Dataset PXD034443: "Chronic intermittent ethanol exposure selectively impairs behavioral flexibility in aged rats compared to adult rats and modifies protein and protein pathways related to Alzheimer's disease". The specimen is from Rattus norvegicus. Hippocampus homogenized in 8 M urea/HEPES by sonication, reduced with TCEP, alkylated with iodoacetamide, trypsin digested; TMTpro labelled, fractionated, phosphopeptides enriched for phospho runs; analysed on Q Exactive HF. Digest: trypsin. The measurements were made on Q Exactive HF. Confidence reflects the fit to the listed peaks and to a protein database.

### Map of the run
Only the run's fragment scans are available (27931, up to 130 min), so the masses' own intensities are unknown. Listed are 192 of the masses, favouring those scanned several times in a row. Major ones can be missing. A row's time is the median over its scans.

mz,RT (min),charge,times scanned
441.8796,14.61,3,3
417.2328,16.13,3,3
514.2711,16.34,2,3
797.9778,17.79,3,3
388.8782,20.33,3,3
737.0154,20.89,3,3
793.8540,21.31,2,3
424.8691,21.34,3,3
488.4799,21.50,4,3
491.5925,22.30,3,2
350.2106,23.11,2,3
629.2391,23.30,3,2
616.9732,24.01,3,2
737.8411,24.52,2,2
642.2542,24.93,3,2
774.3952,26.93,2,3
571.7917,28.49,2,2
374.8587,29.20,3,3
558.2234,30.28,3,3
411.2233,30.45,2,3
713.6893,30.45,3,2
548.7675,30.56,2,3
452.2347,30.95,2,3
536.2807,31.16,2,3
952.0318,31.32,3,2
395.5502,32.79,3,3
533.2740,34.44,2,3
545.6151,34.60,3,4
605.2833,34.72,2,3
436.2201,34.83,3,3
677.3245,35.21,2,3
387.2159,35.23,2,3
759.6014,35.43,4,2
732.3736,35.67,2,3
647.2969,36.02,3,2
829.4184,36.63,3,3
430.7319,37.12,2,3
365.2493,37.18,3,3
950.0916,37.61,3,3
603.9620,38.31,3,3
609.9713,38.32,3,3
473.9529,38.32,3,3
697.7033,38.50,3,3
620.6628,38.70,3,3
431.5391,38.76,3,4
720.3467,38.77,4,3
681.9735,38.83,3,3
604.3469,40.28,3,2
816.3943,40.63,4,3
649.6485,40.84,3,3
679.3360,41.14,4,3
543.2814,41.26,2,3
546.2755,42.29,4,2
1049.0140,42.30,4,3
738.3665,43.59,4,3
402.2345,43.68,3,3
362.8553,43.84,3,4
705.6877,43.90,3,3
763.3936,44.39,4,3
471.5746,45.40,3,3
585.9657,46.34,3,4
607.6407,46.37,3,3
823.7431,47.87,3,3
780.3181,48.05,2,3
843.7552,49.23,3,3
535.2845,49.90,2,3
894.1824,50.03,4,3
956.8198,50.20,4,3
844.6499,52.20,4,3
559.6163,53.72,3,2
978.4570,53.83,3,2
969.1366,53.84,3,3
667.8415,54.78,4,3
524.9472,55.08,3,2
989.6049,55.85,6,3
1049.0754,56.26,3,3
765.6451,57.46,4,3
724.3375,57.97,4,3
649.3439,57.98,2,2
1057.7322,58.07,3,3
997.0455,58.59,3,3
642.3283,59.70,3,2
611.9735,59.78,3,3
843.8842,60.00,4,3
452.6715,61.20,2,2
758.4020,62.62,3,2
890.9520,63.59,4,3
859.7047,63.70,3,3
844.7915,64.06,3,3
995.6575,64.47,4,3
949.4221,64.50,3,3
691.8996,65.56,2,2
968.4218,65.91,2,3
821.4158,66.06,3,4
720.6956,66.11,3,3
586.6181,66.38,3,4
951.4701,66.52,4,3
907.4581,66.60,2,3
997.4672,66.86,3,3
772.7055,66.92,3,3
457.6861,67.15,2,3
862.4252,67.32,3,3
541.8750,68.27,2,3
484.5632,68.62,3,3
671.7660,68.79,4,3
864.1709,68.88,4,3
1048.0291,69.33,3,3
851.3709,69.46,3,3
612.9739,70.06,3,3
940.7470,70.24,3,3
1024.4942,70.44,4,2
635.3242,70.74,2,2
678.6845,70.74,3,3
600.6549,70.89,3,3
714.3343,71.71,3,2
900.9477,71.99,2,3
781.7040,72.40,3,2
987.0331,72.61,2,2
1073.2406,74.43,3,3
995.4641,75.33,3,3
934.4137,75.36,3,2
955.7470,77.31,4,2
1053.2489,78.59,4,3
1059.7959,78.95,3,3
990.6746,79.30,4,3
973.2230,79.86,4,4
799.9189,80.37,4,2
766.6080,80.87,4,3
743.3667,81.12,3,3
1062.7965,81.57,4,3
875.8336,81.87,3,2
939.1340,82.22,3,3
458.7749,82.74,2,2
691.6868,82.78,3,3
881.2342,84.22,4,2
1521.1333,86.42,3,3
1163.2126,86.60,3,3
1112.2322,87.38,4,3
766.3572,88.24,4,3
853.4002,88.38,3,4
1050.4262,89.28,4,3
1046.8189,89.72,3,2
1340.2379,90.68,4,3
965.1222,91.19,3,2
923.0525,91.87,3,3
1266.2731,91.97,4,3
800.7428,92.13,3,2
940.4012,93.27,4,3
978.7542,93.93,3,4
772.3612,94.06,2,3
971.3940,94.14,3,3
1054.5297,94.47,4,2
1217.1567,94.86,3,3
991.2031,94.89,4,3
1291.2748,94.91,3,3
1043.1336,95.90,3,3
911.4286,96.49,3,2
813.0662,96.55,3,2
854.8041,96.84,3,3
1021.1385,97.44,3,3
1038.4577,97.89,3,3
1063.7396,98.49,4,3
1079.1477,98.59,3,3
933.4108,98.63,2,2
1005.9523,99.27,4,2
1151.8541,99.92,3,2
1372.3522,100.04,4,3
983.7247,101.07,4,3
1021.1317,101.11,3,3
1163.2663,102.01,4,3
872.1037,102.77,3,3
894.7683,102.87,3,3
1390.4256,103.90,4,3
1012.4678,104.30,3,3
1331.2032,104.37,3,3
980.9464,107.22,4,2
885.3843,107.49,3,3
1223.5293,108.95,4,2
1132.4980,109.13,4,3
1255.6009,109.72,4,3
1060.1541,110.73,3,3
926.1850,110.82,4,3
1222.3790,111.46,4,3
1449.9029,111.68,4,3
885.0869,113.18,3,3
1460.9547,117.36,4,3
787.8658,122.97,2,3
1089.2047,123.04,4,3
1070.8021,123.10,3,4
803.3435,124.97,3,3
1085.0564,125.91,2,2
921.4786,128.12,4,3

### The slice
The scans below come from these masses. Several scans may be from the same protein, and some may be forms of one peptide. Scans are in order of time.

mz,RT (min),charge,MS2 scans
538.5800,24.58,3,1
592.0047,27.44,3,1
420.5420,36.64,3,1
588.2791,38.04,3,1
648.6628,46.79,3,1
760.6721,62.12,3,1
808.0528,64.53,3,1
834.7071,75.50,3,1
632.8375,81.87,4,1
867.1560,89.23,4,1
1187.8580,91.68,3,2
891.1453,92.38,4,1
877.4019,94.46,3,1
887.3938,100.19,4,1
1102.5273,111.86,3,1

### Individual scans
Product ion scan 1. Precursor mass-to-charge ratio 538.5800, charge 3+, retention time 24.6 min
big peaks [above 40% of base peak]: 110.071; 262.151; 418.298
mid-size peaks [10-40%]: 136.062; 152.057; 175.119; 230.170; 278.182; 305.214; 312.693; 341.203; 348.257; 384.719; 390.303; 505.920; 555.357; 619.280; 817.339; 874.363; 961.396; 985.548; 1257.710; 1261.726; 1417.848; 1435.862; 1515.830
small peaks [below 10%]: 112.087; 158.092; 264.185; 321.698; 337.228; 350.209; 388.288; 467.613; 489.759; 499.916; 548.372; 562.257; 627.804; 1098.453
Possible sequences: {"[+304.2071]-LHSGS[+79.9663]EGQGDSR": 0.98}
Protein: RAP1 GTPase activating protein 2 (Rap1gap2, A0A8I6AMZ1)
Labelled peaks: immonium H = 110.071; immonium R-NH3 = 112.087; y1-NH3 = 158.092; y1 = 175.119; y2 = 262.151; b2++ = 278.182; intact tag = 305.214; b3-H2O++ = 312.693; b3++ = 321.698; b4-H2O++ = 341.203; b4++ = 350.209; b5-H3PO4++ = 384.719; a1 = 390.303; b1 = 418.298; parent-H3PO4+++ = 505.920; b2 = 555.357; y5 = 562.257; y6 = 619.280; b10-H3PO4++ = 627.804; y8-H3PO4 = 817.339; y9-H3PO4 = 874.363; y10-H3PO4 = 961.396; y11-H3PO4 = 1098.453

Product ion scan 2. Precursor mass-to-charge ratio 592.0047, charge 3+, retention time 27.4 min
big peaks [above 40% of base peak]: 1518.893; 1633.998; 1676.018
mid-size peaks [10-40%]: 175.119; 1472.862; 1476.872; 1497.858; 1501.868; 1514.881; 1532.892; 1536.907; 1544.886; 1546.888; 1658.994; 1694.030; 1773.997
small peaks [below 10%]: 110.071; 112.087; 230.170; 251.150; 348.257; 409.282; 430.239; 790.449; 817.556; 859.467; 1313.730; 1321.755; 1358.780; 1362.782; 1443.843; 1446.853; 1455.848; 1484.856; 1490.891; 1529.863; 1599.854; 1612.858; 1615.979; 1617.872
Possible sequences: {"[+304.2071]-NQSRS[+79.9663]PIK[+304.2071]R": 0.90}
Protein: RAP1 GTPase activating protein 2 (Rap1gap2, A0A8I6AMZ1)
Labelled peaks: immonium R-NH3 = 112.087; y1 = 175.119; y4++ = 409.282; b5-H3PO4++ = 430.239; b4 = 790.449; y4 = 817.556; b5-H3PO4 = 859.467; parent = 1773.997

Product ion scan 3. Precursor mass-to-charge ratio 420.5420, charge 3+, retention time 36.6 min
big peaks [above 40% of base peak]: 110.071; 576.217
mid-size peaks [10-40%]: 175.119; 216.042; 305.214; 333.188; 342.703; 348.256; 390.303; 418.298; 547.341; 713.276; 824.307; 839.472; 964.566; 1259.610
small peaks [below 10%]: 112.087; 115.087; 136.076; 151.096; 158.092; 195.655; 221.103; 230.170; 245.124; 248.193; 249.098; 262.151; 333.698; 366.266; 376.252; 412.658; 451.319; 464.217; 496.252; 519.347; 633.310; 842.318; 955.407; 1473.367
Possible sequences: {"[+304.2071]-IEHY[+79.9663]ASR": 0.99}
Protein: Dystrophin (Dmd, P11530)
Labelled peaks: immonium H = 110.071; immonium R-NH3 = 112.087; immonium Y = 136.076; y1-NH3 = 158.092; y1 = 175.119; immonium Y(ph) = 216.042; y2-NH3 = 245.124; y2 = 262.151; intact tag = 305.214; y3 = 333.188; b3-H2O++ = 333.698; b3++ = 342.703; a1 = 390.303; y6-H2O++ = 412.658; b1 = 418.298; b4++ = 464.217; a2 = 519.347; b2 = 547.341; y4 = 576.217; y5 = 713.276; y6-H2O = 824.307; y6 = 842.318; parent = 1259.610

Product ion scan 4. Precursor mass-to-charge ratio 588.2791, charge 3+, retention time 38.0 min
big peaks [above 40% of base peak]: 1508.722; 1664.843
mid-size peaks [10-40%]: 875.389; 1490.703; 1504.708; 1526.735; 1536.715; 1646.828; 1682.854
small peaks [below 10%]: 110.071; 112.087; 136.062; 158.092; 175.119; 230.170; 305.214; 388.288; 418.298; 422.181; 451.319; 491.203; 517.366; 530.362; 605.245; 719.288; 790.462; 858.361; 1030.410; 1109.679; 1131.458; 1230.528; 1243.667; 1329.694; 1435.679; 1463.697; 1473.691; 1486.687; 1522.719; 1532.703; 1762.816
Possible sequences: {"[+304.2071]-LVTGDRNNS[+79.9663]SC[+57.0215]R": 0.90}
Protein: Gap junction alpha-1 protein (Gja1, P08050)
Labelled peaks: immonium R-NH3 = 112.087; y1-NH3 = 158.092; y1 = 175.119; intact tag = 305.214; b1 = 418.298; y3 = 422.181; y4-H3PO4 = 491.203; b2 = 517.366; y5-H3PO4 = 605.245; y6-H3PO4 = 719.288; b5 = 790.462; y7-H3PO4 = 875.389; b9-H3PO4 = 1243.667; parent = 1762.816

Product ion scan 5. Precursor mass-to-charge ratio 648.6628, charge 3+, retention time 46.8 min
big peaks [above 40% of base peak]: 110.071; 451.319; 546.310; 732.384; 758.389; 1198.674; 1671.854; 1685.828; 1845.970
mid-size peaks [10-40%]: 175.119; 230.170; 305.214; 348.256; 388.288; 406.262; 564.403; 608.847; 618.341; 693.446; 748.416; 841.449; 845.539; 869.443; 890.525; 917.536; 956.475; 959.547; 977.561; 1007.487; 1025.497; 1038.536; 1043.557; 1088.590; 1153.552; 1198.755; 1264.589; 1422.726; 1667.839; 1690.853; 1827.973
Possible sequences: {"[+304.2071]-TPDGGHSS[+79.9663]QEIK[+304.2071]": 0.99}
Protein: RAP1 GTPase activating protein 2 (Rap1gap2, A0A8I6AMZ1)
Labelled peaks: immonium H = 110.071; intact tag = 305.214; b1 = 406.262; y1 = 451.319; y2 = 564.403; b3 = 618.341; y3 = 693.446; b5 = 732.384; a6 = 841.449; b6 = 869.443; y5-H3PO4 = 890.525; b7 = 956.475; y6-H3PO4 = 977.561; b8-H3PO4 = 1025.497; b9-H3PO4 = 1153.552

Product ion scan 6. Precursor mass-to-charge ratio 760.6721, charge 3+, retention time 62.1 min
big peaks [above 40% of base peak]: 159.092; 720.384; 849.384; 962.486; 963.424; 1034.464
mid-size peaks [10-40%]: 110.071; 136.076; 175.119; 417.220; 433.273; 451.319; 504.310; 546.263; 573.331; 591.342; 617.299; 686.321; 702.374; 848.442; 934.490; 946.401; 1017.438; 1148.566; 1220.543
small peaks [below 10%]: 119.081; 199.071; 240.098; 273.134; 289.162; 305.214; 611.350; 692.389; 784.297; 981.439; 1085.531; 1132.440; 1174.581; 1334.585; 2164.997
Possible sequences: {"[+304.2071]-QASEQNWANYS[+79.9663]AEQNR": 0.99}
Protein: Gap junction alpha-1 protein (Gja1, P08050)
Labelled peaks: immonium Y = 136.076; immonium W = 159.092; y1 = 175.119; y2 = 289.162; intact tag = 305.214; y3 = 417.220; b1 = 433.273; b2 = 504.310; y4 = 546.263; b3-H2O = 573.331; b3 = 591.342; y5 = 617.299; y6-H3PO4 = 686.321; a4 = 692.389; b4-H2O = 702.374; b4 = 720.384; y6 = 784.297; b5 = 848.442; y7-H3PO4 = 849.384; a6 = 934.490; b6 = 962.486; y8-H3PO4 = 963.424; y9-H3PO4 = 1034.464; y9 = 1132.440; b7 = 1148.566; y10-H3PO4 = 1220.543; y11-H3PO4 = 1334.585

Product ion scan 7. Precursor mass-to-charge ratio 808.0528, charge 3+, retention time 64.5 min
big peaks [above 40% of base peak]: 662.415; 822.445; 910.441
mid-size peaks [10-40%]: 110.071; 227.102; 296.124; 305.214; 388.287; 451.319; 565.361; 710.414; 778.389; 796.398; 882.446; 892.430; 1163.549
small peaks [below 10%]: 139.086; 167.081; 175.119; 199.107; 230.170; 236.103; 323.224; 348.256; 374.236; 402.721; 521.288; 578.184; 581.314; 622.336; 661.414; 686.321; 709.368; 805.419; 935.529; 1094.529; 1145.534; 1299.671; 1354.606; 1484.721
Possible sequences: {"[+304.2071]-SETSSNPSS[+79.9663]PEIC[+57.0215]PNK[+304.2071]": 0.95}
Protein: RAP1 GTPase activating protein 2 (Rap1gap2, A0A8I6AMZ1)
Labelled peaks: internal PE-CO = 199.107; internal PE = 227.102; intact tag = 305.214; y1 = 451.319; b2 = 521.288; y2 = 565.361; internal PSS[+79.9663]PE = 578.184; y7++ = 581.314; b3 = 622.336; y3 = 662.415; b4 = 709.368; b5-H2O = 778.389; b5 = 796.398; y4-NH3 = 805.419; y4 = 822.445; a6 = 882.446; b6-H2O = 892.430; b6 = 910.441; y5 = 935.529; b8 = 1094.529; b9-H3PO4 = 1163.549

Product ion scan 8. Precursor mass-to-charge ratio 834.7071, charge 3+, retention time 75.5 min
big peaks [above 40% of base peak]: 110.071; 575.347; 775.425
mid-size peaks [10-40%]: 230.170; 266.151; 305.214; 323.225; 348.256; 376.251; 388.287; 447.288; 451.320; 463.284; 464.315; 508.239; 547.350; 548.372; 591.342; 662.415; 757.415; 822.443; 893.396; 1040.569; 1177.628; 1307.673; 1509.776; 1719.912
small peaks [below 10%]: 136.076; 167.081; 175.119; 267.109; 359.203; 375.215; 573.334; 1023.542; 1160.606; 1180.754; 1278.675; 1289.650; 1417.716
Possible sequences: {"[+304.2071]-SETS[+79.9663]SNPSS[+79.9663]PEIC[+57.0215]PNK[+304.2071]": 0.15, "[+304.2071]-SETSS[+79.9663]NPSS[+79.9663]PEIC[+57.0215]PNK[+304.2071]": 0.10, "[+304.2071]-SET[+79.9663]SSNPSS[+79.9663]PEIC[+57.0215]PNK[+304.2071]": 0.05, "[+304.2071]-SETS[+79.9663]S[+79.9663]NPSSPEIC[+57.0215]PNK[+304.2071]": 0.05, "anything else": 0.65}
The peaks do not settle the modification site.
Protein: RAP1 GTPase activating protein 2 (Rap1gap2, A0A8I6AMZ1), if the peptide is right
Labelled peaks under the best match: intact tag = 305.214; y1 = 451.320; y2-H2O = 547.350; y3 = 662.415; y4 = 822.443

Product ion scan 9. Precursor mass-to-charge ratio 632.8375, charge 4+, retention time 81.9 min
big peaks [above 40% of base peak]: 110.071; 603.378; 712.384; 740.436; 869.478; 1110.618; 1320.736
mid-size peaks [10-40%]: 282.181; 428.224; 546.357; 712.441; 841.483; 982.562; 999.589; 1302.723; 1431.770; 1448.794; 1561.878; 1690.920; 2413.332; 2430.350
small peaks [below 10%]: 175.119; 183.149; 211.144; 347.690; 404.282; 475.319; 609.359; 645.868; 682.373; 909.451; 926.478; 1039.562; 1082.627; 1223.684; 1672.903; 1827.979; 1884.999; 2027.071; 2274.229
Possible sequences: {"[+304.2071]-VAAGHELQPLAIVDQRPS[+79.9663]SR": 0.50, "[+304.2071]-VAAGHELQPLAIVDQRPSS[+79.9663]R": 0.45}
The peaks do not settle the modification site.
Protein: Gap junction alpha-1 protein (Gja1, P08050)
Labelled peaks under the best match: immonium H = 110.071; y1 = 175.119; internal PL-CO = 183.149; internal PL = 211.144; internal PLA = 282.181; b1 = 404.282; y4-H3PO4 = 428.224; b2 = 475.319; b3 = 546.357; b4 = 603.378; internal PLAIVD = 609.359; y6-H3PO4 = 712.384; a5 = 712.441; b5 = 740.436; a6 = 841.483; b6 = 869.478; y8-H3PO4 = 926.478; b7 = 982.562; y9-H3PO4 = 1039.562; a8 = 1082.627; b8 = 1110.618; y11-H3PO4 = 1223.684; y13-H3PO4 = 1448.794; y14-H3PO4 = 1561.878; y15-H3PO4 = 1690.920; y16-H3PO4 = 1827.979; y17-H3PO4 = 1884.999; y19-H3PO4 = 2027.071

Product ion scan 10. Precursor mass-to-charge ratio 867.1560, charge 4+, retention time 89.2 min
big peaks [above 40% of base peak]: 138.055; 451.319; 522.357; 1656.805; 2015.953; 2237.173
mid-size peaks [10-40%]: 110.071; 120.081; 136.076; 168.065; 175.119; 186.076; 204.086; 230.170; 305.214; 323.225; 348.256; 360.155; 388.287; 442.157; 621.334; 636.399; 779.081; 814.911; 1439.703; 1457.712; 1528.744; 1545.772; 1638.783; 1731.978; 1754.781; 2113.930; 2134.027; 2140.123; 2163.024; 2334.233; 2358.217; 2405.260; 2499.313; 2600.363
Possible sequences: {"[+304.2071]-MGQAGS[+79.9663]TISNSHAQPFDFPDDNQNAK[+304.2071]": 0.55, "[+304.2071]-MGQAGST[+79.9663]ISNSHAQPFDFPDDNQNAK[+304.2071]": 0.15, "[+304.2071]-MGQAGSTIS[+79.9663]NSHAQPFDFPDDNQNAK[+304.2071]": 0.10, "[+304.2071]-MGQAGSTISNS[+79.9663]HAQPFDFPDDNQNAK[+304.2071]": 0.10}
The peaks do not settle the modification site.
Protein: Gap junction alpha-1 protein (Gja1, P08050)
Labelled peaks under the best match: immonium H = 110.071; immonium F = 120.081; intact tag = 305.214; internal PFD = 360.155; internal PDDN = 442.157; y1 = 451.319; y2 = 522.357; b3 = 621.334; y3 = 636.399; b12-H3PO4 = 1457.712; b13-H3PO4 = 1528.744; b14-H3PO4 = 1656.805; b14 = 1754.781; b17-H3PO4 = 2015.953; b17 = 2113.930; b18-H3PO4 = 2163.024

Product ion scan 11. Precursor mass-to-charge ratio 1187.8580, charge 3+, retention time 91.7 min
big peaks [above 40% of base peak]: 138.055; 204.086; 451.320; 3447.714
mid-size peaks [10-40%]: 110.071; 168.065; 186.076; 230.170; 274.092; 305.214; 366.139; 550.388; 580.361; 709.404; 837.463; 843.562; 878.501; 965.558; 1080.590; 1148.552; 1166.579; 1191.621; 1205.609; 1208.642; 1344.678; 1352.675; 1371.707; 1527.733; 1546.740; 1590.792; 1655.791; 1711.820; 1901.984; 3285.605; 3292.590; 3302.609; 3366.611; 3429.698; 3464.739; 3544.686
Possible sequences: {"[+304.2071]-M[+15.9949]GQAGS[+79.9663]TISNS[+79.9663]HAQPFDFPDDNQNAK[+304.2071]": 0.20, "[+304.2071]-M[+15.9949]GQAGS[+79.9663]TIS[+79.9663]NSHAQPFDFPDDNQNAK[+304.2071]": 0.15, "[+304.2071]-M[+15.9949]GQAGS[+79.9663]T[+79.9663]ISNSHAQPFDFPDDNQNAK[+304.2071]": 0.10, "[+304.2071]-M[+15.9949]GQAGST[+79.9663]ISNS[+79.9663]HAQPFDFPDDNQNAK[+304.2071]": 0.05, "anything else": 0.50}
The peaks do not settle the modification site.
Protein: Gap junction alpha-1 protein (Gja1, P08050), if the peptide is right
Labelled peaks under the best match: immonium H = 110.071; intact tag = 305.214; y1 = 451.320; y5 = 878.501; y8 = 1205.609; y9 = 1352.675; y12 = 1711.820

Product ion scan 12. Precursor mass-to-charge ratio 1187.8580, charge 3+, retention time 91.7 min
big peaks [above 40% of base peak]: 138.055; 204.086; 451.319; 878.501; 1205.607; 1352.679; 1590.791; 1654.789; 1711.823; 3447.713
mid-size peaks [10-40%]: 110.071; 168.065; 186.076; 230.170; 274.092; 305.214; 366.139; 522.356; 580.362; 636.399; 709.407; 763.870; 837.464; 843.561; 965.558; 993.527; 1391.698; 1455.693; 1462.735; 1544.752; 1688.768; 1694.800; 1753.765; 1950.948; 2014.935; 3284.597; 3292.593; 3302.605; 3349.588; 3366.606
Possible sequences: {"[+304.2071]-M[+15.9949]GQAGS[+79.9663]TISNS[+79.9663]HAQPFDFPDDNQNAK[+304.2071]": 0.30, "[+304.2071]-M[+15.9949]GQAGS[+79.9663]TIS[+79.9663]NSHAQPFDFPDDNQNAK[+304.2071]": 0.25, "[+304.2071]-M[+15.9949]GQAGS[+79.9663]T[+79.9663]ISNSHAQPFDFPDDNQNAK[+304.2071]": 0.15, "[+304.2071]-M[+15.9949]GQAGST[+79.9663]ISNS[+79.9663]HAQPFDFPDDNQNAK[+304.2071]": 0.10, "anything else": 0.20}
The peaks do not settle the modification site.
Protein: Gap junction alpha-1 protein (Gja1, P08050), if the peptide is right
Labelled peaks under the best match: immonium H = 110.071; intact tag = 305.214; y1 = 451.319; y2 = 522.356; y3 = 636.399; y5 = 878.501; y6 = 993.527; y8 = 1205.607; y9 = 1352.679; y12-NH3 = 1694.800; y12 = 1711.823

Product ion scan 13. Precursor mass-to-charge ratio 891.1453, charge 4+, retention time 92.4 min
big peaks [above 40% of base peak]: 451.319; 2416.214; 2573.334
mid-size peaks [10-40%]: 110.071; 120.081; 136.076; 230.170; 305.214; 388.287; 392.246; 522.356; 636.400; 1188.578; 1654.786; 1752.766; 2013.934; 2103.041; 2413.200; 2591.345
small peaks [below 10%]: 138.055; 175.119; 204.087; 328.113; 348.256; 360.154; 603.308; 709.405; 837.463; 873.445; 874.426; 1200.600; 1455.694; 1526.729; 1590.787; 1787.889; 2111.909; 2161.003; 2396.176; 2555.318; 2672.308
Possible sequences: {"[+304.2071]-M[+15.9949]GQAGS[+79.9663]TISNS[+79.9663]HAQPFDFPDDNQNAK[+304.2071]": 0.20, "[+304.2071]-M[+15.9949]GQAGS[+79.9663]TIS[+79.9663]NSHAQPFDFPDDNQNAK[+304.2071]": 0.15, "[+304.2071]-M[+15.9949]GQAGS[+79.9663]T[+79.9663]ISNSHAQPFDFPDDNQNAK[+304.2071]": 0.05, "[+304.2071]-M[+15.9949]GQAGSTIS[+79.9663]NS[+79.9663]HAQPFDFPDDNQNAK[+304.2071]": 0.05, "anything else": 0.55}
The peaks do not settle the modification site.
Protein: Gap junction alpha-1 protein (Gja1, P08050), if the peptide is right
Labelled peaks under the best match: immonium H = 110.071; immonium F = 120.081; intact tag = 305.214; internal PDD = 328.113; internal PFD = 360.154; y1 = 451.319; y2 = 522.356; y8++ = 603.308; y3 = 636.400; y8-NH3 = 1188.578; b14-H3PO4 = 1752.766; b17-H3PO4 = 2111.909

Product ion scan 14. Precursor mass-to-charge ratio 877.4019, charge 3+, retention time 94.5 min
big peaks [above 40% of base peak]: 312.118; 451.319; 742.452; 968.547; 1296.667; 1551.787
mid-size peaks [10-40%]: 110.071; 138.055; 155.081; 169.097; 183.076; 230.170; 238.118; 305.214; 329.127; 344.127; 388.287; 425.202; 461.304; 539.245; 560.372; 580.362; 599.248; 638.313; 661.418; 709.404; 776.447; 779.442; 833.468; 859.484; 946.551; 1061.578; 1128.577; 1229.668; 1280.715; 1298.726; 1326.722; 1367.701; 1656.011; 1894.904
Possible sequences: {"[+42.0106]-S[+79.9663]AELNVPMDPSAPAC[+57.0215]PEPGHK[+304.2071]": 0.99}
Protein: Calcium release-activated calcium modulator 2 protein (Orai2, B2ZDP9)
Labelled peaks: immonium H = 110.071; internal PG = 155.081; internal AP = 169.097; b2-H3PO4 = 183.076; intact tag = 305.214; b3-H3PO4 = 312.118; internal PAC[+57.0215] = 329.127; internal PMD = 344.127; b4-H3PO4 = 425.202; y1 = 451.319; b5-H3PO4 = 539.245; internal PMDPSA = 599.248; b6-H3PO4 = 638.313; y4 = 742.452; y6 = 968.547; y7 = 1128.577; y9 = 1296.667; y10 = 1367.701; y12 = 1551.787; y15 = 1894.904

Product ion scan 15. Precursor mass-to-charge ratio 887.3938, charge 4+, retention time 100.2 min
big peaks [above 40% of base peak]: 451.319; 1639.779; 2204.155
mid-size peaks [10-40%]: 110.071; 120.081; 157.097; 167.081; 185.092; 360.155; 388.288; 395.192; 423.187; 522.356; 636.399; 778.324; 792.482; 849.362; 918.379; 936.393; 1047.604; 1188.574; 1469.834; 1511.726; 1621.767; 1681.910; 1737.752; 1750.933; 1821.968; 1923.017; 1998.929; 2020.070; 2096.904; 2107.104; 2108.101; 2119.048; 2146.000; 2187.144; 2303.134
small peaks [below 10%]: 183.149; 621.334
Possible sequences: {"[+304.2071]-MGQAGS[+79.9663]T[+79.9663]ISN[+0.9840]SHAQPFDFPDDNQNAK[+304.2071]": 0.45, "[+304.2071]-MGQAGS[+79.9663]T[+79.9663]ISNSHAQ[+0.9840]PFDFPDDNQNAK[+304.2071]": 0.15, "anything else": 0.40}
Protein: Gap junction alpha-1 protein (Gja1, P08050), if the peptide is right
Labelled peaks under the best match: immonium H = 110.071; immonium F = 120.081; internal PFD = 360.155; y1 = 451.319; y2 = 522.356; b3 = 621.334; y3 = 636.399; y8-NH3 = 1188.574; b14-H3PO4 = 1737.752; b17-H3PO4 = 2096.904

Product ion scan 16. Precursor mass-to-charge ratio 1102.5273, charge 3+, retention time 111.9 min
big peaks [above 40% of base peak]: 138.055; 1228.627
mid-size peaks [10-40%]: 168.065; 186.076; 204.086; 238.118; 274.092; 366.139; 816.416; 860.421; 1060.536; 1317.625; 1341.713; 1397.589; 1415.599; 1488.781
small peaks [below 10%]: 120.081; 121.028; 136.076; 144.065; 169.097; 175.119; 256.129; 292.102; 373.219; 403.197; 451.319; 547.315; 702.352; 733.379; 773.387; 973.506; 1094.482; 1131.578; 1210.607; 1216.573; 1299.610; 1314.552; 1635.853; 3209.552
Possible sequences: {"[+304.2071]-NQGET[+79.9663]PTSDTPGTFFLPASLSANNTPTR": 0.98}
Protein: Cell division cycle 23 (Cdc23, A0A8I6AB31)
Labelled peaks: immonium F = 120.081; internal PA = 169.097; y1 = 175.119; internal TPG-H2O = 238.118; internal TPG = 256.129; y3 = 373.219; internal PGTF = 403.197; b2 = 547.315; y6 = 702.352; b4 = 733.379; y7 = 773.387; b5-H3PO4 = 816.416; y8 = 860.421; y9 = 973.506; y10 = 1060.536; b7-H2O = 1094.482; y11 = 1131.578; y12-H2O = 1210.607; b9-H3PO4 = 1216.573; y12 = 1228.627; b9 = 1314.552; b10-H3PO4 = 1317.625; y13 = 1341.713; b10-H2O = 1397.589; b10 = 1415.599; y14 = 1488.781; y15 = 1635.853

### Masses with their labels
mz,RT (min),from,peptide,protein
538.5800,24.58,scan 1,[+304.2071]-LHSGS[+79.9663]EGQGDSR,Rap1gap2
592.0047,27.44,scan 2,[+304.2071]-NQSRS[+79.9663]PIK[+304.2071]R,Rap1gap2
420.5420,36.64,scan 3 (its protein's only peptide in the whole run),[+304.2071]-IEHY[+79.9663]ASR,Dmd (rests on one peptide)
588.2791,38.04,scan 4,[+304.2071]-LVTGDRNNS[+79.9663]SC[+57.0215]R,Gja1
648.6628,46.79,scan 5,[+304.2071]-TPDGGHSS[+79.9663]QEIK[+304.2071],Rap1gap2
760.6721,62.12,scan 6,[+304.2071]-QASEQNWANYS[+79.9663]AEQNR,Gja1
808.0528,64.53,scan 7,[+304.2071]-SETSSNPSS[+79.9663]PEIC[+57.0215]PNK[+304.2071],Rap1gap2
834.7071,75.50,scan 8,[+304.2071]-SETS[+79.9663]SNPSS[+79.9663]PEIC[+57.0215]PNK[+304.2071] (only a guess),"Rap1gap2, if the peptide is right"
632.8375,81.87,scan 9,[+304.2071]-VAAGHELQPLAIVDQRPS[+79.9663]SR (site uncertain),Gja1
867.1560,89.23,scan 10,[+304.2071]-MGQAGS[+79.9663]TISNSHAQPFDFPDDNQNAK[+304.2071] (site uncertain),Gja1
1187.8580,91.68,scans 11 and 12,[+304.2071]-M[+15.9949]GQAGS[+79.9663]TISNS[+79.9663]HAQPFDFPDDNQNAK[+304.2071] (only a guess),"Gja1, if the peptide is right"
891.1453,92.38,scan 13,[+304.2071]-M[+15.9949]GQAGS[+79.9663]TISNS[+79.9663]HAQPFDFPDDNQNAK[+304.2071] (only a guess),"Gja1, if the peptide is right"
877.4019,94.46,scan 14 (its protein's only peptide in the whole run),[+42.0106]-S[+79.9663]AELNVPMDPSAPAC[+57.0215]PEPGHK[+304.2071],Orai2 (rests on one peptide)
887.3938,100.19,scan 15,[+304.2071]-MGQAGS[+79.9663]T[+79.9663]ISN[+0.9840]SHAQPFDFPDDNQNAK[+304.2071] (only a guess),"Gja1, if the peptide is right"
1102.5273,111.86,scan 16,[+304.2071]-NQGET[+79.9663]PTSDTPGTFFLPASLSANNTPTR,Cdc23

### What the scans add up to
- Scans 1, 2, 5 and 7: 4 peptides of RAP1 GTPase activating protein 2 (Rap1gap2, A0A8I6AMZ1). These scans cover residues 631-639, 647-658 and 670-697 of its 808 residues. Scan 8 may belong here too.
- Scans 4, 6, 9 and 10: 4 peptides of Gap junction alpha-1 protein (Gja1, P08050). These scans cover residues 288-299, 304-345 and 347-366 of its 382 residues. Scans 11, 12, 13 and 15 may belong here too.